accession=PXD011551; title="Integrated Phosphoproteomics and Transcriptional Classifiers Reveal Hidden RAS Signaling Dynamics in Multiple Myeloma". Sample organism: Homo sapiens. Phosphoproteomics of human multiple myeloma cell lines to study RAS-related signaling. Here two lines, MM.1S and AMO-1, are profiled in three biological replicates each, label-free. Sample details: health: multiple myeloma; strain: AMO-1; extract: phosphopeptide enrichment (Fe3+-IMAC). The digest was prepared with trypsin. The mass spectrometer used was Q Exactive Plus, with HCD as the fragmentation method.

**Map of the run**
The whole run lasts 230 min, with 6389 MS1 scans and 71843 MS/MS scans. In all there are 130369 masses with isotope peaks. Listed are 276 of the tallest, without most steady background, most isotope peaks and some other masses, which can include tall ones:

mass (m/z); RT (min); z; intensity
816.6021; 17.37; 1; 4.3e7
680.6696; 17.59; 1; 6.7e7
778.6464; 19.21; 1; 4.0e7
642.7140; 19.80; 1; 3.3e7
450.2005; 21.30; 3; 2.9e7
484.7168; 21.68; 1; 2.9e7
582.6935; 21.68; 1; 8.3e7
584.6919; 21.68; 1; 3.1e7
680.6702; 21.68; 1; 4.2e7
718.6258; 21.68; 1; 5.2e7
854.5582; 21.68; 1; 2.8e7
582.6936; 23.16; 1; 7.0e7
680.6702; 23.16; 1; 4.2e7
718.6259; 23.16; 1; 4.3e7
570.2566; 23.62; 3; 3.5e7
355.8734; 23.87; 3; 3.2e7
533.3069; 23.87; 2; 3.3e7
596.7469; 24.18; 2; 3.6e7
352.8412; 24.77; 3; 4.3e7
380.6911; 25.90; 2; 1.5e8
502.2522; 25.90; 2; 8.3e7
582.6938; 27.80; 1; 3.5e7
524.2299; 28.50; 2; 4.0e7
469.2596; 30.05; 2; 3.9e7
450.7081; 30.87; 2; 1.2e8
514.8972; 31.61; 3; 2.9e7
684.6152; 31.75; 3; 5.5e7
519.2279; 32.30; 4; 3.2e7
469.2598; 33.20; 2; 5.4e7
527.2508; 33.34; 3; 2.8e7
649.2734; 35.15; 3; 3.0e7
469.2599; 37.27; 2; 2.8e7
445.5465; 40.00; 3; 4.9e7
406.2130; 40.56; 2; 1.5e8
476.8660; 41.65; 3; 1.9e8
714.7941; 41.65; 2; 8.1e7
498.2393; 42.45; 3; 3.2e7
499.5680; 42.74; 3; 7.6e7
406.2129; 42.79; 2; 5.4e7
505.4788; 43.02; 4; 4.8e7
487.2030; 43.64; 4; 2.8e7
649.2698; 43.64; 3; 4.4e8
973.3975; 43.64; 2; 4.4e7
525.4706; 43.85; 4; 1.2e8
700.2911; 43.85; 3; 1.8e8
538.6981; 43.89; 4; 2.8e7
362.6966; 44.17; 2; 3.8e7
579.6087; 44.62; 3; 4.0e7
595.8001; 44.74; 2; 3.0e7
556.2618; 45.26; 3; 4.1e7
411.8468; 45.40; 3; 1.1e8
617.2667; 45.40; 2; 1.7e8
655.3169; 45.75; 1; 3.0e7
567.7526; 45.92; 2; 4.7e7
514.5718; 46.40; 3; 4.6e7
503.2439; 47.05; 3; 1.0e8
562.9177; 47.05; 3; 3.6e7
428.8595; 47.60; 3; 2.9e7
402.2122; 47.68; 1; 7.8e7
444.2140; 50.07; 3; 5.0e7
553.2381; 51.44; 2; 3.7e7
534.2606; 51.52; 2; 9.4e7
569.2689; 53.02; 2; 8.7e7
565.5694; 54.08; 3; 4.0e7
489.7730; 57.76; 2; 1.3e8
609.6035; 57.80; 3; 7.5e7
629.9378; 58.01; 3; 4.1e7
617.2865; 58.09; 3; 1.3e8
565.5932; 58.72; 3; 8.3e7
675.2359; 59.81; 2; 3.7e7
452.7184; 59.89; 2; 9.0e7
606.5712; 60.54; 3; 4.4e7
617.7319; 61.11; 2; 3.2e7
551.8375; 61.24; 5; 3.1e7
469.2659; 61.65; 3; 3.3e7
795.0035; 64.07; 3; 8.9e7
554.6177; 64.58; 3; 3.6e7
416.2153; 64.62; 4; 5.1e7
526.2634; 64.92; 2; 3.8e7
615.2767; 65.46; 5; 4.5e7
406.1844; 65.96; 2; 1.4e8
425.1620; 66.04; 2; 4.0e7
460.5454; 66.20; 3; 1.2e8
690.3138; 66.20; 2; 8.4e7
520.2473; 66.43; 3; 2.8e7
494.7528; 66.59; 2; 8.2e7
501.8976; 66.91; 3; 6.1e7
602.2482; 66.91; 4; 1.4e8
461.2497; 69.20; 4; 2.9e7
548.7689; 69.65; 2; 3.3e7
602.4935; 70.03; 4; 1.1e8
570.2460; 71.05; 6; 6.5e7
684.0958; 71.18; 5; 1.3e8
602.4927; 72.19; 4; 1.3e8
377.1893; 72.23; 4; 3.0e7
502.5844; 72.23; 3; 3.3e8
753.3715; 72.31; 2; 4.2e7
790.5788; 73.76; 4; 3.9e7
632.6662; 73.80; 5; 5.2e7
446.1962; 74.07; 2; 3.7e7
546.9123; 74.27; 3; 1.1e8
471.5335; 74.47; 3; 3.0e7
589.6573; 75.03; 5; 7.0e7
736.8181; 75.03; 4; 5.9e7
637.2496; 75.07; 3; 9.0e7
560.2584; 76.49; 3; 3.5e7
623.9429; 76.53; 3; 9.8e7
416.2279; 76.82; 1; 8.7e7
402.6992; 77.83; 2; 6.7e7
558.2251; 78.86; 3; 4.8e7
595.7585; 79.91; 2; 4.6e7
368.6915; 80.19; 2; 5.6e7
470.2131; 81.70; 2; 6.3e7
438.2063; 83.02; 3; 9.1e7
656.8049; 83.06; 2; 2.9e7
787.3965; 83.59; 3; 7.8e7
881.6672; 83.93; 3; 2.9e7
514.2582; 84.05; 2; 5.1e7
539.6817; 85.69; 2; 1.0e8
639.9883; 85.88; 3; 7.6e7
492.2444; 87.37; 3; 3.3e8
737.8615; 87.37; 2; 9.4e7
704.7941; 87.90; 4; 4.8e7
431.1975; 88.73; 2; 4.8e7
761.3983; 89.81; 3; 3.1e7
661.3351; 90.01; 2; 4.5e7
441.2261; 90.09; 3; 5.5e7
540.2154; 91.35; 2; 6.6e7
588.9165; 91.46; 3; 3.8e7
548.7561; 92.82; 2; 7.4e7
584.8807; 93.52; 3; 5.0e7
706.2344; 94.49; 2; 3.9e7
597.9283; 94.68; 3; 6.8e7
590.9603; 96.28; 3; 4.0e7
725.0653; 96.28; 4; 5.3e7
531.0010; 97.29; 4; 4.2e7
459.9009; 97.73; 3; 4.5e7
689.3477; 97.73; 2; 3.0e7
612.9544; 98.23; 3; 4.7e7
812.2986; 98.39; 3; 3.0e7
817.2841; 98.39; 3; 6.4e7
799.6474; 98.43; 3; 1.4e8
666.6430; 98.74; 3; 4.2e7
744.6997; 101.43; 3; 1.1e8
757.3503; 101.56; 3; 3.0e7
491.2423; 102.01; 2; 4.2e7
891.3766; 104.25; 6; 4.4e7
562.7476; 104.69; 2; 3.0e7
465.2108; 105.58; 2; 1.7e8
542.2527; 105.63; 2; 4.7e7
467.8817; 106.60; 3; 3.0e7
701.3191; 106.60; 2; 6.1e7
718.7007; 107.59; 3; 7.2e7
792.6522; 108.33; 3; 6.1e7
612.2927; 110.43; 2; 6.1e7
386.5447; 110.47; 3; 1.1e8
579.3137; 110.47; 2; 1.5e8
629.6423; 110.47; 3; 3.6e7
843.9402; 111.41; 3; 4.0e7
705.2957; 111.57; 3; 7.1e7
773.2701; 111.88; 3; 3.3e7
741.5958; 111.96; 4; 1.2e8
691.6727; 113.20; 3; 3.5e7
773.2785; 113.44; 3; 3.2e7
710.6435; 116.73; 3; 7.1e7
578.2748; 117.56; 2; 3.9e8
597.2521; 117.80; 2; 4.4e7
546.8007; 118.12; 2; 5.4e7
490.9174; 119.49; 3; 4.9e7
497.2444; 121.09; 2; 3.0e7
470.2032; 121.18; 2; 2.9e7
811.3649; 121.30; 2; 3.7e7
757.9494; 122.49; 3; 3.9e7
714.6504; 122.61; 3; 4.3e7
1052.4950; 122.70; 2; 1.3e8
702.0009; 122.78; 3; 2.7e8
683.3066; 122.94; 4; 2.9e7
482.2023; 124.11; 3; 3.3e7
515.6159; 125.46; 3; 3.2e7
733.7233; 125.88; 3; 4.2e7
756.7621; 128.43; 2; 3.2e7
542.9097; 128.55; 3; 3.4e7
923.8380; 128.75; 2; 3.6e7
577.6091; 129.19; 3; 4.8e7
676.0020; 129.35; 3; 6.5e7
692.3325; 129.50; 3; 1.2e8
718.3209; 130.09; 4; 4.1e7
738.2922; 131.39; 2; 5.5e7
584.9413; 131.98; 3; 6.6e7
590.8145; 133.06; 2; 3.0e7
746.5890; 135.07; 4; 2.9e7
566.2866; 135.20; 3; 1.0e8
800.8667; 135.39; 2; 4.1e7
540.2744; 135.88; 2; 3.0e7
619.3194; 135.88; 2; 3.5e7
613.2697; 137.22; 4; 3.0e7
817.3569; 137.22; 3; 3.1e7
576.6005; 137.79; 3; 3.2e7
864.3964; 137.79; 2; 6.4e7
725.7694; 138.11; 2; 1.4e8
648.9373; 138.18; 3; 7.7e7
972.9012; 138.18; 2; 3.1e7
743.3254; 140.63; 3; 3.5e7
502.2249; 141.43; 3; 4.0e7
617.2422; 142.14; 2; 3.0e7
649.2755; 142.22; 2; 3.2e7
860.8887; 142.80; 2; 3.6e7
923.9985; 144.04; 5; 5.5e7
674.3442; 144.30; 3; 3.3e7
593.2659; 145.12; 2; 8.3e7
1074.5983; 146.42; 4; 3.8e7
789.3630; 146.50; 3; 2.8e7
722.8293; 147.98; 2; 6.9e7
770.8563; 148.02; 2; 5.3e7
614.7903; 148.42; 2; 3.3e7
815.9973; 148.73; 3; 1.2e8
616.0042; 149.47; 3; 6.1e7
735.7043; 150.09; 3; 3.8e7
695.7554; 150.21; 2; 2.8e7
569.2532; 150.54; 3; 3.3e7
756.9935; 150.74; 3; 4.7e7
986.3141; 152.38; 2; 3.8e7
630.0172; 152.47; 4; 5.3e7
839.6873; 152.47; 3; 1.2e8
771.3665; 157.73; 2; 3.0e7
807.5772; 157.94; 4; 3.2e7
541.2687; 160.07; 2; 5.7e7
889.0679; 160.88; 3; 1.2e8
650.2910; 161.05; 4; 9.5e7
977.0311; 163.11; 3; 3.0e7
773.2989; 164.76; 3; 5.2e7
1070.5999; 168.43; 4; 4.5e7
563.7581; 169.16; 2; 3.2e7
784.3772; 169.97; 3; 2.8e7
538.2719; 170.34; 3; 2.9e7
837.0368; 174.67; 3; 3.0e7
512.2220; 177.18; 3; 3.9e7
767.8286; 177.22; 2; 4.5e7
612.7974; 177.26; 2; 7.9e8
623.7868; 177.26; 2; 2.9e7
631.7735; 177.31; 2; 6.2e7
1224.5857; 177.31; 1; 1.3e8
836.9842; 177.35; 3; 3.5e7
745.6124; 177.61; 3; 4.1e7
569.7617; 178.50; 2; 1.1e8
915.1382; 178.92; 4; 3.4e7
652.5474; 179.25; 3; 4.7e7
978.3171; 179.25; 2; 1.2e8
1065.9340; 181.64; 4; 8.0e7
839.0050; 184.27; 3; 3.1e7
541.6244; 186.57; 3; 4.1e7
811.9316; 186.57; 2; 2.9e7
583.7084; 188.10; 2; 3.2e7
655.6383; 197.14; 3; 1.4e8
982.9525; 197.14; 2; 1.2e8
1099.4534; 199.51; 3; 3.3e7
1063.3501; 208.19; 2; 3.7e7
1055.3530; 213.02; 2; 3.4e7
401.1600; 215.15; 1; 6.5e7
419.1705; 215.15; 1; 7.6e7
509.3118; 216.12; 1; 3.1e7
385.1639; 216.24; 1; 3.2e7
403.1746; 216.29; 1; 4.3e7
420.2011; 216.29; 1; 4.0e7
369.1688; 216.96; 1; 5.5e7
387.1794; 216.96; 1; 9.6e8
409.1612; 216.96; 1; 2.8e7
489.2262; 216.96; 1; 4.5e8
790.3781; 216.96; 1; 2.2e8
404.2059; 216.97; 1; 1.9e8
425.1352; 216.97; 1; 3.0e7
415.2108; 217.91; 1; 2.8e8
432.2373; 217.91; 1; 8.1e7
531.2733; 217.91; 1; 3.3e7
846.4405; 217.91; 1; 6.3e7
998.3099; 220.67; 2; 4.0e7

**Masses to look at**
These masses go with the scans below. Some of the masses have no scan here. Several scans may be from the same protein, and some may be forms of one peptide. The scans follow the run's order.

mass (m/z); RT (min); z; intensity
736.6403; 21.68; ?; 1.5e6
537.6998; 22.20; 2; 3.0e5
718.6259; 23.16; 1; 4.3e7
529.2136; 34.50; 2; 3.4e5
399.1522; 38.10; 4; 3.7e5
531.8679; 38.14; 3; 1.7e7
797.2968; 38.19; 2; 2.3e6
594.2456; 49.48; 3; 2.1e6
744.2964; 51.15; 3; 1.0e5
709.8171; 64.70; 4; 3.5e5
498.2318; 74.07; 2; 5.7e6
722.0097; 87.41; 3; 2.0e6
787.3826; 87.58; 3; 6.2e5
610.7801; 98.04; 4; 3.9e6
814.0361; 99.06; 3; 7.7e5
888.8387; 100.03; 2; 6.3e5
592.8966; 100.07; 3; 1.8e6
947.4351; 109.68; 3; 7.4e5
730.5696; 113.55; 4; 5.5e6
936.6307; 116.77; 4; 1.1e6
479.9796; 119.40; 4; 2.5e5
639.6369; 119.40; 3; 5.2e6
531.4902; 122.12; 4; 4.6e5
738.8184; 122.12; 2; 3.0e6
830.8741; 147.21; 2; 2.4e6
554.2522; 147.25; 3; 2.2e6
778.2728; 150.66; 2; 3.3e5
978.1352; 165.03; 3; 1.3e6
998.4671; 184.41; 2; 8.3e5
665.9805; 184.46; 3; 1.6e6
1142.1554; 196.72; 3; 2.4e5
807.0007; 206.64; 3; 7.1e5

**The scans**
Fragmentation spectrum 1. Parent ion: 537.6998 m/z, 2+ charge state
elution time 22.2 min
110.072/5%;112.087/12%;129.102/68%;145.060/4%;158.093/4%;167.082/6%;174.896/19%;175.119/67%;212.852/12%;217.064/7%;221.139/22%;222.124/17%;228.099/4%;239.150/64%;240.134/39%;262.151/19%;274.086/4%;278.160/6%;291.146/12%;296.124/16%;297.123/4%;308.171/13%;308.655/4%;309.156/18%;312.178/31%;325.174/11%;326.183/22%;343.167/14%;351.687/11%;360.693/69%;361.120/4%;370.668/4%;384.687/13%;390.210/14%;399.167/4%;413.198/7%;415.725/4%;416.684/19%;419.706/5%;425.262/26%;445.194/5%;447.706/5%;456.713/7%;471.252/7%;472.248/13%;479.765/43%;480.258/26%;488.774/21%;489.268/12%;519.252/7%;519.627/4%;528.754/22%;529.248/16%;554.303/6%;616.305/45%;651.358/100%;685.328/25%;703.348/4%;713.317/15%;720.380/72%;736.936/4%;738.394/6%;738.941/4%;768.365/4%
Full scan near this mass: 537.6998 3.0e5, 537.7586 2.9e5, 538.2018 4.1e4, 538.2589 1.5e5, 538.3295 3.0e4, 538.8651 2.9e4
Peak labels:
- y1, 175.12
- y5, 616.31
- y6-H3PO4, 685.33
- y7-H3PO4 2+, 416.68
- y2, 262.15
- y3, 390.21
- y6-H3PO4 2+, 343.17
- immonium R-NH3, 112.09
- y4, 519.25
- y8-H3PO4 2+, 445.19
- b3-H2O, 274.09
- y5 2+, 308.66
- b2, 145.06
- y1-NH3, 158.09
- b4-H3PO4, 361.12
- b3-CH4SO, 228.10
First choice: SGM[+15.9949]S[+79.9663]PEQSR - 0.99
From: Serine/arginine repetitive matrix protein 2 (SRRM2, Q9UQ35)

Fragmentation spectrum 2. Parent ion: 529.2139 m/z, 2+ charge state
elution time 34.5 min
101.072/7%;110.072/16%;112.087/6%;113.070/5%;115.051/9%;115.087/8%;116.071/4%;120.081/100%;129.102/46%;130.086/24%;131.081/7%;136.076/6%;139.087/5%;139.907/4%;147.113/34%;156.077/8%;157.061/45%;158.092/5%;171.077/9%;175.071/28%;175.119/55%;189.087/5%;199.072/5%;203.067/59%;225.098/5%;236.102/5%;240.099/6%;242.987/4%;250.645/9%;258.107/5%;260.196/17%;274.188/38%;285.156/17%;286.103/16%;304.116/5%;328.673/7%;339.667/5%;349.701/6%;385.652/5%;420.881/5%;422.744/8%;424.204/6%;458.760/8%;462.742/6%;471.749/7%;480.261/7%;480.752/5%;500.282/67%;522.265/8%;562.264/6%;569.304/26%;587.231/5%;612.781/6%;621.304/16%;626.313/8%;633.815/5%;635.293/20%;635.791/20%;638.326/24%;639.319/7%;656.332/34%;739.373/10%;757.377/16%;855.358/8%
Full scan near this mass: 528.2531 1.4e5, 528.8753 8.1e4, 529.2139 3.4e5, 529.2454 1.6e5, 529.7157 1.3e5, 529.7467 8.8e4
Peak labels:
- y4, 500.28
- b2, 203.07
- y1, 175.12
- y2, 274.19
- y6-H3PO4, 656.33
- a2, 175.07
- y5-H3PO4, 569.30
- y5-H3PO4 2+, 285.16
- y7-H3PO4, 757.38
- b3-H2O, 286.10
- y4 2+, 250.65
- y7, 855.36
- y6-H3PO4 2+, 328.67
- immonium R-NH3, 112.09
- y1-NH3, 158.09
- b3, 304.12
First choice: SDTSS[+79.9663]PEVR - 0.99
From: Serine/arginine repetitive matrix protein 2 (SRRM2, Q9UQ35)

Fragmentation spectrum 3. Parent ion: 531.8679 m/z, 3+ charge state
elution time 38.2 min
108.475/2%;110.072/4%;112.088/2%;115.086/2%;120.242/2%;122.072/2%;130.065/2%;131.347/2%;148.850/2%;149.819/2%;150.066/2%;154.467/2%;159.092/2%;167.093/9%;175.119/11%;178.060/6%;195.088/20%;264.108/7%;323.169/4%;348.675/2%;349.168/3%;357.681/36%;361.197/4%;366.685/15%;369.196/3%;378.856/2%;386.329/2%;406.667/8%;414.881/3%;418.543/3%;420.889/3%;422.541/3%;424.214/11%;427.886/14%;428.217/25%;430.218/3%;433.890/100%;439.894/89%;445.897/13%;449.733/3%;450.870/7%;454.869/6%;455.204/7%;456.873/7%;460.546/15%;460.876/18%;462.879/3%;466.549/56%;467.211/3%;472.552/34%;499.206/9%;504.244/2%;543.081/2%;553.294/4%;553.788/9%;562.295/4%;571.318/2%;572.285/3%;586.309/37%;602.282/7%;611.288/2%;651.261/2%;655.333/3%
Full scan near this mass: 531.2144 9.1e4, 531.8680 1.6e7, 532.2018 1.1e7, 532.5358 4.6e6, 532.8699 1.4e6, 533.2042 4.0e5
Peak labels:
- y4, 586.31
- b2, 195.09
- y1, 175.12
- a2, 167.09
- prec-H3PO4 3+, 499.21
- y6 2+, 455.20
- b3-H3PO4, 264.11
- immonium H, 110.07
- y2, 361.20
- y5-H3PO4, 655.33
- y9-H3PO4 2+, 651.26
- immonium R-NH3, 112.09
- immonium W, 159.09
First choice: GHS[+79.9663]RS[+79.9663]RS[+79.9663]PQWR - 0.99
From: Serine/arginine repetitive matrix protein 2 (SRRM2, Q9UQ35)

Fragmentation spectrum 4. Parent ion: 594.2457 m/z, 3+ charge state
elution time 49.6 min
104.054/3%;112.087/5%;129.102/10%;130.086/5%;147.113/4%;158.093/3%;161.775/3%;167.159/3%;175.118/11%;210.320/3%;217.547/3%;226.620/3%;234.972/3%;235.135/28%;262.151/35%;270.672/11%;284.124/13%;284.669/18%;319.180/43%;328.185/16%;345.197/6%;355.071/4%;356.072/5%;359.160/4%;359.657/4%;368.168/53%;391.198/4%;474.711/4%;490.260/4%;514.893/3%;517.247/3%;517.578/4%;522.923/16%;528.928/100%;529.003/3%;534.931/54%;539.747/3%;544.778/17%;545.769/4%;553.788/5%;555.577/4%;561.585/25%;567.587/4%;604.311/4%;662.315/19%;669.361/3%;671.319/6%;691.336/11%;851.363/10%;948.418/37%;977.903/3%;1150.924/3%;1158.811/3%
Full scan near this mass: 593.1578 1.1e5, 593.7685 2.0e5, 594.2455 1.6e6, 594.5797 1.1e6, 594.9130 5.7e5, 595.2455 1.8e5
Peak labels:
- b6-H3PO4 2+, 368.17
- y8, 948.42
- y2, 262.15
- b4-H3PO4 2+, 235.14
- prec-H3PO4 3+, 561.59
- b5-H3PO4 2+, 284.67
- b4 2+, 284.12
- y6, 691.34
- y1, 175.12
- y7, 851.36
- immonium R-NH3, 112.09
- y8 2+, 474.71
- y4, 490.26
- y3, 391.20
- y5, 604.31
- y1-NH3, 158.09
First choice: RSRS[+79.9663]VS[+79.9663]PC[+57.0215]SNVESR - 0.65; else RS[+79.9663]RSVS[+79.9663]PC[+57.0215]SNVESR - 0.30
From: Serine/arginine repetitive matrix protein 2 (SRRM2, Q9UQ35)

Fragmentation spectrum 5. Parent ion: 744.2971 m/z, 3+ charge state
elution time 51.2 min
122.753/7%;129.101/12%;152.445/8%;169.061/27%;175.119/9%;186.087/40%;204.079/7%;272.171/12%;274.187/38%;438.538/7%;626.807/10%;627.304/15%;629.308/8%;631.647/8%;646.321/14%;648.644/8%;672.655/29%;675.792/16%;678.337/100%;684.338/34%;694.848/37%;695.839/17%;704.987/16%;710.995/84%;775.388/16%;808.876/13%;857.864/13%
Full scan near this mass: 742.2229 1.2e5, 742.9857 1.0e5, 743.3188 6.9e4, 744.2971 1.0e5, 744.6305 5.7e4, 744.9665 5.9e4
Peak labels:
- b2, 186.09
- y2, 274.19
- b2-NH3, 169.06
- y7, 775.39
- y11 2+, 675.79
- y11-H3PO4 2+, 626.81
- y1, 175.12
First choice: GQSQTS[+79.9663]PDHRS[+79.9663]DTSSPEVR - 0.40; else GQS[+79.9663]QTSPDHRS[+79.9663]DTSSPEVR - 0.20; else GQSQT[+79.9663]SPDHRS[+79.9663]DTSSPEVR - 0.15; else none of these - 0.25
From: Serine/arginine repetitive matrix protein 2 (SRRM2, Q9UQ35), if the peptide is right

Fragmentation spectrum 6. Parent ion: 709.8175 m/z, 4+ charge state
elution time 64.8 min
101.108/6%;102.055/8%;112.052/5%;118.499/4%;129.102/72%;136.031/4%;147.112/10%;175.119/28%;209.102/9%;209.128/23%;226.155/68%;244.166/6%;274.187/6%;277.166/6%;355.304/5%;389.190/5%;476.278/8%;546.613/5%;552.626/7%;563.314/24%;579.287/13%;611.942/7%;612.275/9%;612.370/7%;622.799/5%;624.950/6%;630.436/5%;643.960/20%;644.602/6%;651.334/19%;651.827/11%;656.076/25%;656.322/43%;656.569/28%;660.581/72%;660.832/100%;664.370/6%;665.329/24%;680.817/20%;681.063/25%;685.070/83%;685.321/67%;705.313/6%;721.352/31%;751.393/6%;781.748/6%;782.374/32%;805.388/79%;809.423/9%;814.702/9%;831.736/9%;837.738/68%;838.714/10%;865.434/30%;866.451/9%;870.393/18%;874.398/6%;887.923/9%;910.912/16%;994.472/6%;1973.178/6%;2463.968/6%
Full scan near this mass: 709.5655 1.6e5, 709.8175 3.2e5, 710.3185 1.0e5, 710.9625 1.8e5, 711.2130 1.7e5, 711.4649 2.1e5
Peak labels:
- prec-H3PO4 4+, 685.07
- b2, 226.16
- prec-H3PO4 4+ iso1, 685.32
- y9, 865.43
- y1, 175.12
- y5, 563.31
- b2-NH3, 209.13
- y4, 476.28
- immonium E, 102.06
- y6, 664.37
- prec-NH3 4+, 705.31
- y7, 751.39
- a1, 101.11
- y10, 994.47
First choice: KPS[+79.9663]GGSSRGNSRPGT[+79.9663]PSAEGGSTSSTLR via the M+1 peak - 0.15; else KPSGGSS[+79.9663]RGNSRPGT[+79.9663]PSAEGGSTSSTLR via the M+1 peak - 0.10; else KPSGGSSRGNSRPGT[+79.9663]PS[+79.9663]AEGGSTSSTLR via the M+1 peak - 0.05; else KPSGGS[+79.9663]SRGNSRPGT[+79.9663]PSAEGGSTSSTLR via the M+1 peak - 0.05; else none of these - 0.65
From: General transcription factor IIF subunit 1 (GTF2F1, P35269), if the peptide is right

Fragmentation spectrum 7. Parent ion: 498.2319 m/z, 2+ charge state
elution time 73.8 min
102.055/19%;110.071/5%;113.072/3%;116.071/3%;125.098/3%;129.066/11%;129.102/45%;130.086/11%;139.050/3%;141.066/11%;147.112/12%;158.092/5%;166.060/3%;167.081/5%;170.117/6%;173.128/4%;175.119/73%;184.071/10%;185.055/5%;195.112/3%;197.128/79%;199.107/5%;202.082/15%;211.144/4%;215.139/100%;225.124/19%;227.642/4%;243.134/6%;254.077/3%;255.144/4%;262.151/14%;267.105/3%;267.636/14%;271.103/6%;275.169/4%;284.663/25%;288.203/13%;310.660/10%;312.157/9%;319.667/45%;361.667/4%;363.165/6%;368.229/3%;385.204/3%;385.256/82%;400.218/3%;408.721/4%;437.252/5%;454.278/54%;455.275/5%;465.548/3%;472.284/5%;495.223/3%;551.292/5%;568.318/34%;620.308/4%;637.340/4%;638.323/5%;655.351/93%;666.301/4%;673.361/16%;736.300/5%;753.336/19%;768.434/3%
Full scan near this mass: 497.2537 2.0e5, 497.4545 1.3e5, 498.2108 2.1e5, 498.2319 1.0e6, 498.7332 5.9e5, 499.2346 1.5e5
Peak labels:
- a2, 215.14
- y6-H3PO4, 655.35
- y3, 385.26
- y1, 175.12
- y4-H3PO4, 454.28
- y5-H3PO4, 568.32
- y5-H3PO4 2+, 284.66
- y6, 753.34
- b2-H2O, 225.12
- a1, 102.06
- int(SN), 202.08
- y2, 288.20
- int(SN-H2O), 184.07
- b3-H2O, 312.16
- b2, 243.13
- y6-NH3, 736.30
- y1-NH3, 158.09
- y5, 666.30
- int(PL), 211.14
- y4-H3PO4 2+, 227.64
- y7-H3PO4, 768.43
- y3-NH3, 368.23
First choice: ELSNS[+79.9663]PLR - 0.99
From: Serine/arginine repetitive matrix protein 2 (SRRM2, Q9UQ35)

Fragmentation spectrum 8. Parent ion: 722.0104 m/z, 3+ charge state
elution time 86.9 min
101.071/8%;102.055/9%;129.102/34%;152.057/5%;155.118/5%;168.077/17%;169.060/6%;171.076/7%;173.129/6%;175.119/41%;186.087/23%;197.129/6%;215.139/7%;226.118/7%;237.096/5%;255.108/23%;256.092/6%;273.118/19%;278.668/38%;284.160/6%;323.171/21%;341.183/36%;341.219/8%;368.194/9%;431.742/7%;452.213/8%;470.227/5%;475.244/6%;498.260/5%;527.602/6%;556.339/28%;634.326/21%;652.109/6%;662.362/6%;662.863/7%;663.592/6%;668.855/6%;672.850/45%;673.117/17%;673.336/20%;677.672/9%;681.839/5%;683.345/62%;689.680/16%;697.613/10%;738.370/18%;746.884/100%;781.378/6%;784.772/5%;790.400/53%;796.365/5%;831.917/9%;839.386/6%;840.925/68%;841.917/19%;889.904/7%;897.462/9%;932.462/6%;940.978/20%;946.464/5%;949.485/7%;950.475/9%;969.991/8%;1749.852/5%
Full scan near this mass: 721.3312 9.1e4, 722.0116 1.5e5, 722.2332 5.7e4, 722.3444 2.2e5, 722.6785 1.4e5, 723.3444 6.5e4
Peak labels:
- y13-H3PO4 2+, 746.88
- y15-H3PO4 2+, 840.93
- y14-H3PO4 2+, 790.40
- y1, 175.12
- y4 2+, 278.67
- y4, 556.34
- b3-H2O, 255.11
- b2, 186.09
- y11-H3PO4 2+, 634.33
- y17-H3PO4 2+, 940.98
- b3, 273.12
- b2-H2O, 168.08
- y16-H3PO4 2+, 897.46
- immonium E, 102.06
- b4-H2O, 368.19
- a1, 101.07
- int(IT), 215.14
- y15 2+, 889.90
- int(PQ), 226.12
- int(IT-H2O), 197.13
- b3-NH3, 256.09
- y14 2+, 839.39
- b8-H2O, 781.38
- b2-NH3, 169.06
- y16 2+, 946.46
- b5-NH3, 470.23
First choice: QGSITSPQANEQSVT[+79.9663]PQRR - 0.60; else QGSITSPQANEQS[+79.9663]VTPQRR - 0.30
From: Serine/arginine repetitive matrix protein 2 (SRRM2, Q9UQ35)

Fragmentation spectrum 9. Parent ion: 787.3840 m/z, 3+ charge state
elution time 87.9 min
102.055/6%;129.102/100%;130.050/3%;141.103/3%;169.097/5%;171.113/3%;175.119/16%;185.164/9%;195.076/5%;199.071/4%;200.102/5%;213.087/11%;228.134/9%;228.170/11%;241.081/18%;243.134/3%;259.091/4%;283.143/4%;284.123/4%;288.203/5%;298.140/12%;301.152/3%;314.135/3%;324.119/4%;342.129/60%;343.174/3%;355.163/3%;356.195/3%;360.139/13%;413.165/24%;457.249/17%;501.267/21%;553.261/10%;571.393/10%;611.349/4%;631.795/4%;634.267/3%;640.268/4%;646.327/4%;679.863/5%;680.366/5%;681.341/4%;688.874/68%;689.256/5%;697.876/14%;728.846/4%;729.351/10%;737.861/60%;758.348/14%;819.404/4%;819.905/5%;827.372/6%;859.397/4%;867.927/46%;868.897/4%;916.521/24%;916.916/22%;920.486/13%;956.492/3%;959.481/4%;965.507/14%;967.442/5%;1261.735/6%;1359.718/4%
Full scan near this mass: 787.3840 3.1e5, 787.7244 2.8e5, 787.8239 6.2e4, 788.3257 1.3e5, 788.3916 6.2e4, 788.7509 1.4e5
Peak labels:
- y1-H2O, 129.10
- y17-H3PO4 2+, 867.93
- y17 2+, 916.92
- y4, 501.27
- y6, 758.35
- b2, 228.17
- immonium E, 102.06
- y7-H3PO4, 827.37
- y16-H3PO4 2+ iso1, 819.91
- y18 2+, 967.44
- y16-H3PO4 2+, 819.40
- b3-H2O 2+, 141.10
First choice: VKAQTPPGPSLSGSKS[+79.9663]PC[+57.0215]PQEK - 0.80; else none of these - 0.20
From: Serine/arginine repetitive matrix protein 2 (SRRM2, Q9UQ35), if the peptide is right

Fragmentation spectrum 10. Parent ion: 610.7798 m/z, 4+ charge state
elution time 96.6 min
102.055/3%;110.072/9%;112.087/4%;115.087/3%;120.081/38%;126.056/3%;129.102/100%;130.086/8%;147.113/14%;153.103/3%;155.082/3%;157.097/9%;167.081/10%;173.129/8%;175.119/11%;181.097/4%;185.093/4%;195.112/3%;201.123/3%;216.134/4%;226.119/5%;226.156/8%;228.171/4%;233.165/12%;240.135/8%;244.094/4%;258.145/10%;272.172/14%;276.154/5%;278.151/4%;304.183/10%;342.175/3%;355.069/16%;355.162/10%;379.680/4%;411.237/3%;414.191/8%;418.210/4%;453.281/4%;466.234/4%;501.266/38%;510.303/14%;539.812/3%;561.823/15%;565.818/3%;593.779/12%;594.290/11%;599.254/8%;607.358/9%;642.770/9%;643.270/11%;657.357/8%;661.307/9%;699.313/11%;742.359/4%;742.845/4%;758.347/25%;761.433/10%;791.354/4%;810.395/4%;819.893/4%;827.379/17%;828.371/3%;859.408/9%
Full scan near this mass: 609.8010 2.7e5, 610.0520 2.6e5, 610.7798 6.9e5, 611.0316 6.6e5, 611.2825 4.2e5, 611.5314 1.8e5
Peak labels:
- y1-H2O, 129.10
- y4, 501.27
- y6, 758.35
- y7-H3PO4, 827.38
- y1, 147.11
- b5-H3PO4, 510.30
- y11-H3PO4 2+, 593.78
- y12 2+, 699.31
- y11 2+ iso1, 643.27
- b6-H3PO4 2+, 304.18
- y2-H2O, 258.15
- int(PQE), 355.16
- b8-H3PO4, 761.43
- y11 2+, 642.77
- b6-H3PO4, 607.36
- b8, 859.41
- y5, 661.31
- y10 2+, 599.25
- y7-H3PO4 2+, 414.19
- y1-NH3, 130.09
- y2, 276.15
- y6 2+, 379.68
- y14-H3PO4 2+, 742.36
- b2, 228.17
- y14 2+, 791.35
- immonium E, 102.06
First choice: VKAQT[+79.9663]PPGPSLSGSKS[+79.9663]PC[+57.0215]PQEK - 0.95
From: Serine/arginine repetitive matrix protein 2 (SRRM2, Q9UQ35)

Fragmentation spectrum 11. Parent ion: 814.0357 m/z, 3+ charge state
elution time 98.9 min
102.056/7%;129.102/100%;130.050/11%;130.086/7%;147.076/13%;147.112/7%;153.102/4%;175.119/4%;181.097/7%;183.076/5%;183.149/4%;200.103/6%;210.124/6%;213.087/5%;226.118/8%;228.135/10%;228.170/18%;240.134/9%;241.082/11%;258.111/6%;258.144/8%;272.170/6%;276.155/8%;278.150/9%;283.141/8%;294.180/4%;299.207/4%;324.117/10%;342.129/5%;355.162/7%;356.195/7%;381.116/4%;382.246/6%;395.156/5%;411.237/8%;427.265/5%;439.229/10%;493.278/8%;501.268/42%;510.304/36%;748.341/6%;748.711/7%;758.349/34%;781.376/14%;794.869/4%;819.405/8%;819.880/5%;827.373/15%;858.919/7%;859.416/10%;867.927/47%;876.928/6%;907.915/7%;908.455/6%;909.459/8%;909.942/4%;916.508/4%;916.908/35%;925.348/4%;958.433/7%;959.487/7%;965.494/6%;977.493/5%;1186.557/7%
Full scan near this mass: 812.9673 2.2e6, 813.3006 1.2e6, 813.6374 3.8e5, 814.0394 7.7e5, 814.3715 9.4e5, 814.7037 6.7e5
Same neutral mass as scan 10, in a different charge state, but 2 min later. Shared peaks include scan 10's b2, y1, y2, y4 and y6.
Peak labels:
- y1-H2O, 129.10
- y17-H3PO4 2+, 867.93
- y4, 501.27
- b5-H3PO4, 510.30
- y17 2+, 916.91
- y6, 758.35
- b2, 228.17
- y7-H3PO4, 827.37
- prec-H3PO4 3+, 781.38
- int(PQ), 226.12
- y16-H3PO4 2+, 819.41
- y2, 276.16
- y2-H2O, 258.14
- y1, 147.11
- y11-H3PO4, 1186.56
- immonium E, 102.06
- int(PQE), 355.16
- y1-NH3, 130.09
- y17-H2O 2+, 907.92
- y18-H3PO4 2+, 958.43
- int(AQ), 200.10
- b4, 427.27
- b3, 299.21
- y7, 925.35
- int(AQT[+79.9663]), 381.12
First choice: VKAQT[+79.9663]PPGPSLSGSKS[+79.9663]PC[+57.0215]PQEK - 0.98
From: Serine/arginine repetitive matrix protein 2 (SRRM2, Q9UQ35)

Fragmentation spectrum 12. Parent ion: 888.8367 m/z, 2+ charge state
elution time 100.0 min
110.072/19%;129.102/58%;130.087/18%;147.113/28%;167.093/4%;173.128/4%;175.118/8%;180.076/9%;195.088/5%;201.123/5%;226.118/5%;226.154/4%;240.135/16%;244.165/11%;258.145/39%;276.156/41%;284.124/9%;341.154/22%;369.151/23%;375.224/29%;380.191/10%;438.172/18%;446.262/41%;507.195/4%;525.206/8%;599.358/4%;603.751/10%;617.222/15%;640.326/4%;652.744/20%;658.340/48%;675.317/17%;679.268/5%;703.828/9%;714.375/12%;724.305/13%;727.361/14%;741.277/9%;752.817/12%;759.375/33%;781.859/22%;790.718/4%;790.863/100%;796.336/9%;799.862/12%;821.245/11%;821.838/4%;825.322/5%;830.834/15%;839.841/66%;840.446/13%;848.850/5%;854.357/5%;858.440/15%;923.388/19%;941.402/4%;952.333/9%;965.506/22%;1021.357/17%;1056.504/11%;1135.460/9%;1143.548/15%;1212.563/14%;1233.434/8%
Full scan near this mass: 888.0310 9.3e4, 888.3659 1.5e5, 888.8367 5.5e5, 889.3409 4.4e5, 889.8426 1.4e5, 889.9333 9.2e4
Peak labels:
- y1-H2O, 129.10
- y6, 658.34
- y2, 276.16
- y4, 446.26
- y2-H2O, 258.15
- y3, 375.22
- y1, 147.11
- b4, 369.15
- a4, 341.15
- b13-H3PO4 2+, 652.74
- immonium H, 110.07
- y1-NH3, 130.09
- b5-H3PO4, 438.17
- b10-H3PO4, 1021.36
- y11-H3PO4, 1143.55
- b12-H3PO4 2+, 617.22
- y7-H3PO4, 727.36
- y13-H3PO4 2+, 724.31
- y8-H3PO4, 840.45
- y14-H3PO4 2+, 752.82
- b8-H2O, 821.25
- b9, 952.33
- int(PDA), 284.12
- y15-H3PO4 2+, 796.34
- b8-H3PO4, 741.28
- b6-H3PO4, 525.21
- b12-H3PO4, 1233.43
- int(GH), 195.09
- b9-H3PO4, 854.36
- y6-H2O, 640.33
- int(GH-CO), 167.09
First choice: SSGHS[+79.9663]SSELS[+79.9663]PDAVEK - 0.98
From: Serine/arginine repetitive matrix protein 2 (SRRM2, Q9UQ35)

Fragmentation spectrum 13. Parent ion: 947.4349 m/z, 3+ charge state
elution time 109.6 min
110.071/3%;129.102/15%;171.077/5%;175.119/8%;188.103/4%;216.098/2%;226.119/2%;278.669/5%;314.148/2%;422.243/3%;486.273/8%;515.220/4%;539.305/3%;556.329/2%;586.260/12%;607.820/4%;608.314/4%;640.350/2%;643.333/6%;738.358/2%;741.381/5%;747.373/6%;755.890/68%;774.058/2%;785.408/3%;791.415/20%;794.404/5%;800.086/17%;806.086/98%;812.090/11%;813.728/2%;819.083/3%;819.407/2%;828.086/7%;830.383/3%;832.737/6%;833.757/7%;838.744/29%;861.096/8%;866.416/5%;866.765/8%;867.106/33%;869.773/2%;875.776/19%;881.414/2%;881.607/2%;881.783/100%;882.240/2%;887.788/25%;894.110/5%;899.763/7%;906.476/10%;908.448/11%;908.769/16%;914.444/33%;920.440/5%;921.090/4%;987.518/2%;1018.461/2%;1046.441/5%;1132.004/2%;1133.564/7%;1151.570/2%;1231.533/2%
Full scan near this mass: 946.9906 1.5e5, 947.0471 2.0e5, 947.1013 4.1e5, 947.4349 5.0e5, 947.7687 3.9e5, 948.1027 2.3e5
Peak labels:
- y13 2+, 755.89
- prec-H3PO4 3+, 914.44
- y22 3+, 812.09
- y16 2+, 906.48
- y8 2+, 486.27
- y1, 175.12
- y13-NH3 2+, 747.37
- y11 2+, 643.33
- y4 2+, 278.67
- y10 2+, 607.82
- y4-NH3, 539.31
- y7 2+, 422.24
- y5-NH3, 640.35
- int(QAN), 314.15
- y4, 556.33
First choice: S[+79.9663]GT[+79.9663]PPRQGSITSPQANEQSVTPQRR via the M+1 peak - 0.20; else S[+79.9663]GTPPRQGSITS[+79.9663]PQANEQSVTPQRR via the M+1 peak - 0.20; else SGT[+79.9663]PPRQGSITS[+79.9663]PQANEQSVTPQRR via the M+1 peak - 0.15; else S[+79.9663]GTPPRQGS[+79.9663]ITSPQANEQSVTPQRR via the M+1 peak - 0.15; else none of these - 0.30
From: Serine/arginine repetitive matrix protein 2 (SRRM2, Q9UQ35), if the peptide is right

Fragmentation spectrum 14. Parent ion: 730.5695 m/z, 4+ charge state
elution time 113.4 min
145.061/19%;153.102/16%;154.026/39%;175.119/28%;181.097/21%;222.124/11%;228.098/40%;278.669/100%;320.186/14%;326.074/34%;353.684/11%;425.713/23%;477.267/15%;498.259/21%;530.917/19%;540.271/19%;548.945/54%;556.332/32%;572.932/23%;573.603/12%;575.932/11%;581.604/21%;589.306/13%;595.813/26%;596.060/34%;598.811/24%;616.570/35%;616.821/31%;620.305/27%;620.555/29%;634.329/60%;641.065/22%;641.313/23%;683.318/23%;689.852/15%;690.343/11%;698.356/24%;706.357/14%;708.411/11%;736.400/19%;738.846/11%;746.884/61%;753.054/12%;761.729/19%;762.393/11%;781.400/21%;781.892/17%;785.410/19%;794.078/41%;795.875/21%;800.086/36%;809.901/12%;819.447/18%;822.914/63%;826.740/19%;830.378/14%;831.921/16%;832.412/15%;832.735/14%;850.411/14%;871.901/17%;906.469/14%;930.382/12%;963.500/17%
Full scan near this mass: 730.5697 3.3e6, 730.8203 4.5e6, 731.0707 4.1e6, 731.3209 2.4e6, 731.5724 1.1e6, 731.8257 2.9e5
Peak labels:
- y4 2+, 278.67
- y13-H3PO4 2+, 746.88
- y11-H3PO4 2+, 634.33
- b3-H3PO4, 228.10
- b3, 326.07
- y4, 556.33
- y1, 175.12
- y10-H3PO4 2+, 598.81
- y12-H3PO4 2+, 698.36
- y11 2+, 683.32
- b9-H3PO4 2+, 425.71
- y13 2+, 795.88
- b2, 145.06
- y13 3+, 530.92
- b10-H3PO4, 963.50
- y8-H3PO4 2+, 477.27
- b9-H3PO4, 850.41
- b7-H3PO4, 706.36
- y14-H3PO4 2+, 830.38
- y5-H3PO4 2+, 320.19
- b9-H2O, 930.38
- b7-H3PO4 2+, 353.68
First choice: SGT[+79.9663]PPRQGSITS[+79.9663]PQANEQSVT[+79.9663]PQRR - 0.75; else SGT[+79.9663]PPRQGSITS[+79.9663]PQANEQS[+79.9663]VTPQRR - 0.10; else S[+79.9663]GTPPRQGSITS[+79.9663]PQANEQSVT[+79.9663]PQRR - 0.05
From: Serine/arginine repetitive matrix protein 2 (SRRM2, Q9UQ35)

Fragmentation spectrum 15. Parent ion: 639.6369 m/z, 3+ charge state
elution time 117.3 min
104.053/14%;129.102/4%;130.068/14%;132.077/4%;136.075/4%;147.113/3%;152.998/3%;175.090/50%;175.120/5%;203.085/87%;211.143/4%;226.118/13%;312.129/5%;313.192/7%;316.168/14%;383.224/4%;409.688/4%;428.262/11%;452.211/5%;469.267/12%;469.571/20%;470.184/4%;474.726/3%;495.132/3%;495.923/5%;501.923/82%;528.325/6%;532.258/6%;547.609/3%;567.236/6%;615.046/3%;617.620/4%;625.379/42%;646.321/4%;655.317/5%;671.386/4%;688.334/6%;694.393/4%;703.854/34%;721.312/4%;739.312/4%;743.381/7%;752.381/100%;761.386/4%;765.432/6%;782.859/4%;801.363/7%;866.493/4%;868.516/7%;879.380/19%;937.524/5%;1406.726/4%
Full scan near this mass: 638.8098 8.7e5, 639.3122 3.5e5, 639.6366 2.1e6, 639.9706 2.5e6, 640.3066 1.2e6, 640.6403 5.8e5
Peak labels:
- y14-H3PO4 2+, 752.38
- b2, 203.09
- a2, 175.09
- y5, 625.38
- y13-H3PO4 2+, 703.85
- b3, 316.17
- immonium M, 104.05
- int(PQ), 226.12
- y9-H3PO4 2+, 469.27
- y5 2+, 313.19
- y14 2+, 801.36
- y7-H3PO4, 765.43
- y4, 528.33
- int(PPQE), 452.21
- y9-H3PO4, 937.52
- y6-H3PO4, 694.39
- y8-H3PO4, 866.49
- y7-H3PO4 2+, 383.22
- int(LP), 211.14
- y1-H2O, 129.10
- y1, 147.11
First choice: MALPPQEDATAS[+79.9663]PPRQK - 0.99
From: Serine/arginine repetitive matrix protein 2 (SRRM2, Q9UQ35)

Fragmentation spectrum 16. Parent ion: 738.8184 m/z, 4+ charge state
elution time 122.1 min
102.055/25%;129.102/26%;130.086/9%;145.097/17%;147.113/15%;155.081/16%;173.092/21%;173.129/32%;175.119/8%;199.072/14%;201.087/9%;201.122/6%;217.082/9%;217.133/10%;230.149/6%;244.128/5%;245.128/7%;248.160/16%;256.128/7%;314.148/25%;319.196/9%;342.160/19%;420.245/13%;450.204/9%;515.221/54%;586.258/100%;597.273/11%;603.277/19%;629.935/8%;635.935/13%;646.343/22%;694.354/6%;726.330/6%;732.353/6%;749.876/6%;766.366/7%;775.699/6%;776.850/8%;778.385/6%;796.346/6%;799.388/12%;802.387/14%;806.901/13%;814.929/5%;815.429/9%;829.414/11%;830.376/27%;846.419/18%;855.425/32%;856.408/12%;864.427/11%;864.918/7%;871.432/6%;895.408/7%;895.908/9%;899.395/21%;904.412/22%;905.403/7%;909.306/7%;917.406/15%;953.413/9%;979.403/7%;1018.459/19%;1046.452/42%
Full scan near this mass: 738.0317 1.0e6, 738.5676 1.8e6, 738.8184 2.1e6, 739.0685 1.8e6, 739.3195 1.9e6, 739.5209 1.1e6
Peak labels:
- b6, 586.26
- b5, 515.22
- b10, 1046.45
- b8, 830.38
- y1-H2O, 129.10
- immonium E, 102.06
- y17-H3PO4 2+, 904.41
- y6, 646.34
- int(TA), 173.09
- b9-H2O, 899.40
- b7 2+, 342.16
- a10, 1018.46
- int(TA-CO), 145.10
- int(PG), 155.08
- y2, 248.16
- y1, 147.11
- b9, 917.41
- a8, 802.39
- int(SE-H2O), 199.07
- y17 3+, 635.94
- y4, 420.25
- int(PF-CO), 217.13
- b9-H2O 2+, 450.20
- y3, 319.20
- y17 2+, 953.41
- y1-NH3, 130.09
- int(SE), 217.08
- y14-H3PO4 2+, 776.85
- int(PGT), 256.13
- int(PF), 245.13
- y9-H3PO4, 979.40
- y2-H2O, 230.15
- y13-H3PO4 2+, 726.33
First choice: RGEGDAPFSEPGTTSTQRPS[+79.9663]S[+79.9663]PETATK via the M+1 peak - 0.45; else RGEGDAPFSEPGTTS[+79.9663]TQRPSS[+79.9663]PETATK via the M+1 peak - 0.25; else RGEGDAPFSEPGTTST[+79.9663]QRPSS[+79.9663]PETATK via the M+1 peak - 0.10; else RGEGDAPFSEPGTTS[+79.9663]TQRPS[+79.9663]SPETATK via the M+1 peak - 0.05
From: Serine/arginine repetitive matrix protein 2 (SRRM2, Q9UQ35)

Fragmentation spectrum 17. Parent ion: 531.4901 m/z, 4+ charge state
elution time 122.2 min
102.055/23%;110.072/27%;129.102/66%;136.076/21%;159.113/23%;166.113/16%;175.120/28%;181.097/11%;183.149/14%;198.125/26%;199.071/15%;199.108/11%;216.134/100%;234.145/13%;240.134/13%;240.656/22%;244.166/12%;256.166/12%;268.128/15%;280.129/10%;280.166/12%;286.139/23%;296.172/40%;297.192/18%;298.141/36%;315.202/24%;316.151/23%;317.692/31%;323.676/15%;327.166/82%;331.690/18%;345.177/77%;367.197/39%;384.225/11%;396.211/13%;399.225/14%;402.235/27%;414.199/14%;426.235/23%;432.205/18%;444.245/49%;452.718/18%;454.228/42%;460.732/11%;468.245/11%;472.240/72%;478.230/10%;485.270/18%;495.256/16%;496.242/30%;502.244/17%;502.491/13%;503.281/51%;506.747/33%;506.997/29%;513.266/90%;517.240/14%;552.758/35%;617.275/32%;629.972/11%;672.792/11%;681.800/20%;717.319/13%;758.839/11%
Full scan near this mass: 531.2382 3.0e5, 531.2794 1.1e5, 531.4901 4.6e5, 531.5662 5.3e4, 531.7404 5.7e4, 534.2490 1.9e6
Peak labels:
- b5-H3PO4 2+, 296.17
- y8 2+, 552.76
- prec-H3PO4 4+, 506.75
- y9 2+, 617.28
- prec-H3PO4 4+ iso1, 507.00
- y1, 175.12
- immonium H, 110.07
- immonium E, 102.06
- y10 2+, 681.80
- y6 2+, 452.72
- b6-H3PO4 2+, 331.69
- y2 2+, 166.11
- y4 2+, 323.68
- y7 2+, 517.24
- y11 2+, 717.32
- b7-H3PO4 2+, 396.21
- y10-H2O 2+, 672.79
- b8-H3PO4 2+, 460.73
- y12-H3PO4 2+, 758.84
First choice: HRTLT[+79.9663]AEEAEEEWERR via the M+1 peak - 0.85; else HRT[+79.9663]LTAEEAEEEWERR via the M+1 peak - 0.15
From: General transcription factor IIF subunit 1 (GTF2F1, P35269)

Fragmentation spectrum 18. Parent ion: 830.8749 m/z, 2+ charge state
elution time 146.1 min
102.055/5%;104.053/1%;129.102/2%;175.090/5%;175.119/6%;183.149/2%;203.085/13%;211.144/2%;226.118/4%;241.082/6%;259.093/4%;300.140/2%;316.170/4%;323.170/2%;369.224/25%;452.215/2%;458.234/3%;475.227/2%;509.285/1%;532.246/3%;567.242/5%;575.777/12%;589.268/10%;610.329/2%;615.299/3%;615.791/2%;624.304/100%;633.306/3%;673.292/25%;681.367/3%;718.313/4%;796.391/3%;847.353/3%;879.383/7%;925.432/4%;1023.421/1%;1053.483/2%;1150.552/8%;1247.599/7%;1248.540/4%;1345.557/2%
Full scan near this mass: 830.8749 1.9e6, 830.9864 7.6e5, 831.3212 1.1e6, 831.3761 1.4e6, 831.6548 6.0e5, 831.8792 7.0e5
Relative to scan 15, the neutral mass is about 256.15 Da lighter. Shared peaks include that scan's b2 and b3. Moved by the same mass, divided by the ion's charge: that scan's y5 to 369.22 (y3 here), y14 2+ to 673.29 (y12 2+ here).
Peak labels:
- y12-H3PO4 2+, 624.30
- y3, 369.22
- y12 2+, 673.29
- b2, 203.09
- y11-H3PO4 2+, 575.78
- y11-H3PO4, 1150.55
- y12-H3PO4, 1247.60
- y1, 175.12
- a2, 175.09
- immonium E, 102.06
- int(PPQED), 567.24
- int(PQ), 226.12
- b3, 316.17
- y9-H3PO4, 925.43
- y7-H3PO4, 681.37
- y8-H3PO4, 796.39
- int(PPQE), 452.22
- int(LP-CO), 183.15
- int(PPQ), 323.17
- y6-H3PO4, 610.33
- int(LP), 211.14
- immonium M, 104.05
- y5-H3PO4, 509.29
- y9, 1023.42
First choice: MALPPQEDATAS[+79.9663]PPR - 0.95
From: Serine/arginine repetitive matrix protein 2 (SRRM2, Q9UQ35)

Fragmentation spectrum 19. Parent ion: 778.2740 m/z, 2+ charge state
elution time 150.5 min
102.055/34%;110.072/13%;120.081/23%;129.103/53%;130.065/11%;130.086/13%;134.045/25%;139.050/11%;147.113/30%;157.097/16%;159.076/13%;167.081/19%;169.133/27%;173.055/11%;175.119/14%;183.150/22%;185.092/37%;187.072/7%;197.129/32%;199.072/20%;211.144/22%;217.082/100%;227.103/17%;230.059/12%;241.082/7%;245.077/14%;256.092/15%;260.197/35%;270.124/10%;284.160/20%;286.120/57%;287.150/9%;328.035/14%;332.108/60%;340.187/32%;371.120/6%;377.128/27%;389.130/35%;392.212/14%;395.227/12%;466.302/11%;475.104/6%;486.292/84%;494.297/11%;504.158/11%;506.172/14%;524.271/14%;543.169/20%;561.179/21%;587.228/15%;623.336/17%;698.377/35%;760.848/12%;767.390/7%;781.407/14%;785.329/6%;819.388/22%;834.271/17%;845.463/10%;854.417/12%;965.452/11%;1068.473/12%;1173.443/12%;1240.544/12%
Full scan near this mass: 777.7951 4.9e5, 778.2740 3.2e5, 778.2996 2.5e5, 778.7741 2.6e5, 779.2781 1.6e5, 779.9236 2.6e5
Peak labels:
- y4, 486.29
- y1-H2O, 129.10
- y2, 260.20
- y6, 698.38
- immonium E, 102.06
- int(PEL), 340.19
- y1, 147.11
- b3-H3PO4, 377.13
- immonium F, 120.08
- b2, 328.04
- b4-H3PO4, 506.17
- y1-NH3, 130.09
- y8-H3PO4, 854.42
- b2-H3PO4, 230.06
- y7-H3PO4, 767.39
- b3, 475.10
First choice: S[+79.9663]C[+57.0215]FESS[+79.9663]PDPELK - 0.90; else S[+79.9663]C[+57.0215]FES[+79.9663]SPDPELK - 0.10
From: Serine/arginine repetitive matrix protein 2 (SRRM2, Q9UQ35)

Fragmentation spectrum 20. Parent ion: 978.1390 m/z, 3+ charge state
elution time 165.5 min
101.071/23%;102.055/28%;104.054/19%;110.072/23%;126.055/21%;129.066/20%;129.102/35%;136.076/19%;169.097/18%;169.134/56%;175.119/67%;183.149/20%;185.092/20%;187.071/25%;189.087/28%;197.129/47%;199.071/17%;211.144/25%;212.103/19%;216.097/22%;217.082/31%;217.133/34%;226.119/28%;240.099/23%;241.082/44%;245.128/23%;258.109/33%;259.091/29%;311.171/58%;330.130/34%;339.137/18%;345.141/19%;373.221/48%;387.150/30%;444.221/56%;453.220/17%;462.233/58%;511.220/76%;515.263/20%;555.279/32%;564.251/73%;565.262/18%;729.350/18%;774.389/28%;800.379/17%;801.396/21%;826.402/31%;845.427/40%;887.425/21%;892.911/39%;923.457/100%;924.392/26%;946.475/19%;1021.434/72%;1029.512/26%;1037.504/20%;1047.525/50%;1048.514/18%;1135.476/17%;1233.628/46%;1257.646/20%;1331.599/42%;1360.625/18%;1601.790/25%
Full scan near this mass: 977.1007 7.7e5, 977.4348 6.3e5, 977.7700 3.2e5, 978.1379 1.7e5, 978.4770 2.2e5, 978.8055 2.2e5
Peak labels:
- y9-H3PO4, 923.46
- y9 2+, 511.22
- b6, 564.25
- y9, 1021.43
- y1, 175.12
- int(PVN), 311.17
- y9-H3PO4 2+, 462.23
- int(PV-CO), 169.13
- b11, 1047.53
- y3, 373.22
- int(PV), 197.13
- y12-H3PO4, 1233.63
- y12, 1331.60
- b9, 845.43
- int(QE), 258.11
- int(PLSQE), 555.28
- int(SE), 217.08
- y8-H3PO4, 826.40
- int(SE-CO), 189.09
- immonium E, 102.06
- int(PQ), 226.12
- b8, 774.39
- b11-H2O, 1029.51
- y8, 924.39
- int(PL), 211.14
- b16, 1601.79
- immonium H, 110.07
- int(QE-H2O), 240.10
- immonium Q, 101.07
- int(SQ), 216.10
- b16 2+, 801.40
- b13, 1257.65
- int(PL-CO), 183.15
- int(SP), 185.09
- y10-H3PO4, 1037.50
- b11-H2O 2+, 515.26
- b10, 946.48
- int(NP), 212.10
- int(SQE), 345.14
- b4, 339.14
- y7-H3PO4, 729.35
- y10, 1135.48
- int(SE-H2O), 199.07
First choice: HGGSPQPLATTPLSQEPVNPPSEAS[+79.9663]PTR - 0.80; else HGGSPQPLATTPLSQEPVNPPS[+79.9663]EASPTR - 0.10
From: Serine/arginine repetitive matrix protein 2 (SRRM2, Q9UQ35)

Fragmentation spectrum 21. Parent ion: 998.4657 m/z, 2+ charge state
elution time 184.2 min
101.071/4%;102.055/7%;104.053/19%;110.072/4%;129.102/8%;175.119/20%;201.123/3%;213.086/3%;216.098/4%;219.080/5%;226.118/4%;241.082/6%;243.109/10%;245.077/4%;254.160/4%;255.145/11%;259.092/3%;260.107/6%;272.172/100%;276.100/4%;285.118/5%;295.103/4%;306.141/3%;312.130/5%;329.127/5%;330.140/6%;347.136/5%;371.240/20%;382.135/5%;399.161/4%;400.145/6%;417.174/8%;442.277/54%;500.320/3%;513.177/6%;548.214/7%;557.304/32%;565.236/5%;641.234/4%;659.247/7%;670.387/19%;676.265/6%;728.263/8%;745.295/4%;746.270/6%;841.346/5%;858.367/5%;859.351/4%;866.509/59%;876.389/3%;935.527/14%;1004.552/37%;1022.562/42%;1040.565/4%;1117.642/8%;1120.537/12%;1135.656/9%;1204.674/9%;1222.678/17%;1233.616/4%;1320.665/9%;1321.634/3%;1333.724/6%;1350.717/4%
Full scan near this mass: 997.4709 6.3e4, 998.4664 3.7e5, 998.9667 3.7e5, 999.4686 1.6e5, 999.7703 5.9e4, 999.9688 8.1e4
Peak labels:
- y2, 272.17
- y8, 866.51
- y4, 442.28
- y10-H3PO4, 1022.56
- y5, 557.30
- y3, 371.24
- y1, 175.12
- y6, 670.39
- immonium M, 104.05
- y12-H3PO4, 1222.68
- y9-H3PO4, 935.53
- y10, 1120.54
- y2-NH3, 255.15
- int(NQ), 243.11
- y11-H3PO4, 1135.66
- y12, 1320.67
- int(SSNQ), 417.17
- b6, 548.21
- b7-NH3, 659.25
- b7, 676.27
- b8-NH3, 746.27
- b3, 260.11
- int(SNQ), 330.14
- int(SNQ-H2O), 312.13
- b4, 347.14
- b4-H2O, 329.13
- int(MS), 219.08
- b9-NH3, 859.35
- b8-H2O, 745.30
- int(QS), 216.10
- y11, 1233.62
- a2, 101.07
- int(GMS), 276.10
- y2-H2O, 254.16
- int(SI), 201.12
- b9, 876.39
First choice: AGMSSNQSISS[+79.9663]PVLDAVPR - 0.99
From: Serine/arginine repetitive matrix protein 2 (SRRM2, Q9UQ35)

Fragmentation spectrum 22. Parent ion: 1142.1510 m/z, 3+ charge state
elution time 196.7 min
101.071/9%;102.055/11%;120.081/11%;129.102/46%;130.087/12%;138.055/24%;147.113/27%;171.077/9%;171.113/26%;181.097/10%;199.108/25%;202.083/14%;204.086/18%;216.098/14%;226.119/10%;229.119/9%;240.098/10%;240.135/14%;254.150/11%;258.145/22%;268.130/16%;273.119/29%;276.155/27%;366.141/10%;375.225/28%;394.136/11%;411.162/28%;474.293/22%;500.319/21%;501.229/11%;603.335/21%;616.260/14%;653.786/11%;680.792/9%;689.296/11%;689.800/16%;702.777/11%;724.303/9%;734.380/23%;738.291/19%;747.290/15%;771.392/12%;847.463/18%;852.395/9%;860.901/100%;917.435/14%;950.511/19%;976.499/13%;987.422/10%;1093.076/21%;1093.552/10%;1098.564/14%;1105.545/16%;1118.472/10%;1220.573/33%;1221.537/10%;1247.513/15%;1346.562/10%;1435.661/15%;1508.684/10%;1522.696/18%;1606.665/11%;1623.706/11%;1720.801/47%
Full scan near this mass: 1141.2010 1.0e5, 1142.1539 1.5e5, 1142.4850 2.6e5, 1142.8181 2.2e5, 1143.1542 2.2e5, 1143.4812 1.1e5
Peak labels:
- y15 2+, 860.90
- y15, 1720.80
- y1-H2O, 129.10
- y10, 1220.57
- b4, 273.12
- y3, 375.23
- y1, 147.11
- y2, 276.16
- int(PT-CO), 171.11
- int(PT), 199.11
- y6, 734.38
- y4, 474.29
- y2-H2O, 258.15
- y5, 603.34
- y7, 847.46
- y13, 1522.70
- y9, 1105.55
- y12, 1435.66
- int(PTSSQD), 616.26
- b3, 216.10
- y16 2+, 917.44
- y8, 976.50
- y1-NH3, 130.09
- int(PTSSQ), 501.23
- immonium E, 102.06
- b16-H3PO4, 1606.67
- int(PT-H2O), 181.10
- y15-NH3 2+, 852.40
- immonium Q, 101.07
- int(EV), 229.12
First choice: SGAGSS[+79.9663]PETKEQNS[+79.9663]ALPTSSQDEELMEVVEK - 0.50; else SGAGSS[+79.9663]PET[+79.9663]KEQNSALPTSSQDEELMEVVEK - 0.20; else SGAGS[+79.9663]S[+79.9663]PETKEQNSALPTSSQDEELMEVVEK - 0.15; else SGAGS[+79.9663]SPETKEQNS[+79.9663]ALPTSSQDEELMEVVEK - 0.05
From: Serine/arginine repetitive matrix protein 2 (SRRM2, Q9UQ35)

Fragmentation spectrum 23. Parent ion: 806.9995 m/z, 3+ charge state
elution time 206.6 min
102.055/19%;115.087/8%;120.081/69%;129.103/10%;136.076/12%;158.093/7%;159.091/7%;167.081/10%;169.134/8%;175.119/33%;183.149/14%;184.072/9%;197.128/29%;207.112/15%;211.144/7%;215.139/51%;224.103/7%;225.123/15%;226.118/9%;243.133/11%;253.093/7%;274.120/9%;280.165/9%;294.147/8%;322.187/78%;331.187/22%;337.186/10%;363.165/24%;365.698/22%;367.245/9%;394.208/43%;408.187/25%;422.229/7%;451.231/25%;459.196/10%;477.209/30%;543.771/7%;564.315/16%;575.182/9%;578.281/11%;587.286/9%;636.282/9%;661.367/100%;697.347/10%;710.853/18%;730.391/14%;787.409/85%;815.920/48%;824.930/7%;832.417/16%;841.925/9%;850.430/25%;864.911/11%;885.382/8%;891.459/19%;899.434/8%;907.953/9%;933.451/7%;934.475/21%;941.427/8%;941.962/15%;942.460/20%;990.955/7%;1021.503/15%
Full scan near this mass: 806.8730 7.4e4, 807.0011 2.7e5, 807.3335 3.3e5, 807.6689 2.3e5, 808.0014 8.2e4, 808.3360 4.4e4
Peak labels:
- y5, 661.37
- y7-H3PO4, 787.41
- y2, 322.19
- immonium F, 120.08
- a2, 215.14
- y14-H3PO4 2+, 815.92
- y7-H3PO4 2+, 394.21
- y1, 175.12
- y3, 451.23
- y5 2+, 331.19
- y6-H3PO4 2+, 365.70
- y8-H3PO4, 934.48
- a1, 102.06
- y12-H3PO4 2+, 710.85
- y4, 564.32
- y9-H3PO4, 1021.50
- b2-H2O, 225.12
- y6-H3PO4, 730.39
- int(PL-CO), 183.15
- b2, 243.13
- y14 2+, 864.91
- y3 2+, 226.12
- int(PLR), 367.25
- y7, 885.38
- int(PL), 211.14
- y1-NH3, 158.09
First choice: ELS[+79.9663]NS[+79.9663]PLRENSFGS[+79.9663]PLEFR - 0.95
From: Serine/arginine repetitive matrix protein 2 (SRRM2, Q9UQ35)

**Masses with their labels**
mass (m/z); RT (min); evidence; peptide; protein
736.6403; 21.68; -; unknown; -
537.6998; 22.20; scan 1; SGM[+15.9949]S[+79.9663]PEQSR; SRRM2
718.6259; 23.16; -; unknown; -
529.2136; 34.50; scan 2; SDTSS[+79.9663]PEVR; SRRM2
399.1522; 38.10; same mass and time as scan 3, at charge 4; GHS[+79.9663]RS[+79.9663]RS[+79.9663]PQWR; SRRM2
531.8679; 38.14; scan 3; GHS[+79.9663]RS[+79.9663]RS[+79.9663]PQWR; SRRM2
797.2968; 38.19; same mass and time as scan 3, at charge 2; GHS[+79.9663]RS[+79.9663]RS[+79.9663]PQWR; SRRM2
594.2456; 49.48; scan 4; RSRS[+79.9663]VS[+79.9663]PC[+57.0215]SNVESR (site uncertain); SRRM2
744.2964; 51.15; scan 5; GQSQTS[+79.9663]PDHRS[+79.9663]DTSSPEVR (only a guess); SRRM2, if the peptide is right
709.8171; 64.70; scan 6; KPS[+79.9663]GGSSRGNSRPGT[+79.9663]PSAEGGSTSSTLR via the M+1 peak (only a guess); GTF2F1, if the peptide is right
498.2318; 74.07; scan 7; ELSNS[+79.9663]PLR; SRRM2
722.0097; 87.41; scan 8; QGSITSPQANEQSVT[+79.9663]PQRR (site uncertain); SRRM2
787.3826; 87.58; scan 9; VKAQTPPGPSLSGSKS[+79.9663]PC[+57.0215]PQEK (uncertain); SRRM2, if the peptide is right
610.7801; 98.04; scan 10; VKAQT[+79.9663]PPGPSLSGSKS[+79.9663]PC[+57.0215]PQEK; SRRM2
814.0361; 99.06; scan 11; VKAQT[+79.9663]PPGPSLSGSKS[+79.9663]PC[+57.0215]PQEK; SRRM2
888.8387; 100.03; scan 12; SSGHS[+79.9663]SSELS[+79.9663]PDAVEK; SRRM2
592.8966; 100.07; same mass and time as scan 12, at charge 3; SSGHS[+79.9663]SSELS[+79.9663]PDAVEK; SRRM2
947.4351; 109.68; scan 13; S[+79.9663]GT[+79.9663]PPRQGSITSPQANEQSVTPQRR via the M+1 peak (only a guess); SRRM2, if the peptide is right
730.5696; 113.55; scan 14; SGT[+79.9663]PPRQGSITS[+79.9663]PQANEQSVT[+79.9663]PQRR (site uncertain); SRRM2
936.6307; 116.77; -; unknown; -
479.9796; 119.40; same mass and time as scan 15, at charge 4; MALPPQEDATAS[+79.9663]PPRQK; SRRM2
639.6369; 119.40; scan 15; MALPPQEDATAS[+79.9663]PPRQK; SRRM2
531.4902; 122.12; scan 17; HRTLT[+79.9663]AEEAEEEWERR via the M+1 peak (site uncertain); GTF2F1
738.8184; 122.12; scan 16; RGEGDAPFSEPGTTSTQRPS[+79.9663]S[+79.9663]PETATK via the M+1 peak (site uncertain); SRRM2
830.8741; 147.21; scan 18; MALPPQEDATAS[+79.9663]PPR; SRRM2
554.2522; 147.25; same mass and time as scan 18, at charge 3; MALPPQEDATAS[+79.9663]PPR; SRRM2
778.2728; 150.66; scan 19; S[+79.9663]C[+57.0215]FESS[+79.9663]PDPELK (site uncertain); SRRM2
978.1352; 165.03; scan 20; HGGSPQPLATTPLSQEPVNPPSEAS[+79.9663]PTR (site uncertain); SRRM2
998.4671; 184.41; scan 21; AGMSSNQSISS[+79.9663]PVLDAVPR; SRRM2
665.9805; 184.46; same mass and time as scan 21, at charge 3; AGMSSNQSISS[+79.9663]PVLDAVPR; SRRM2
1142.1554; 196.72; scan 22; SGAGSS[+79.9663]PETKEQNS[+79.9663]ALPTSSQDEELMEVVEK (site uncertain); SRRM2
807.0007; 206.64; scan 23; ELS[+79.9663]NS[+79.9663]PLRENSFGS[+79.9663]PLEFR; SRRM2

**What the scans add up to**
- Scans 1, 2, 3, 4, 7, 8, 10, 11, 12, 14, 15, 16, 18, 19, 20, 21, 22 and 23: 17 peptides of Serine/arginine repetitive matrix protein 2 (SRRM2, Q9UQ35). These scans cover residues 303-329, 374-401, 504-514, 846-882, 949-962, 999-1020, 1069-1077, 1129-1137, 1168-1184, 1214-1244, 1316-1334 and 1378-1412 of its 2752 residues. Scans 5, 9 and 13 may belong here too.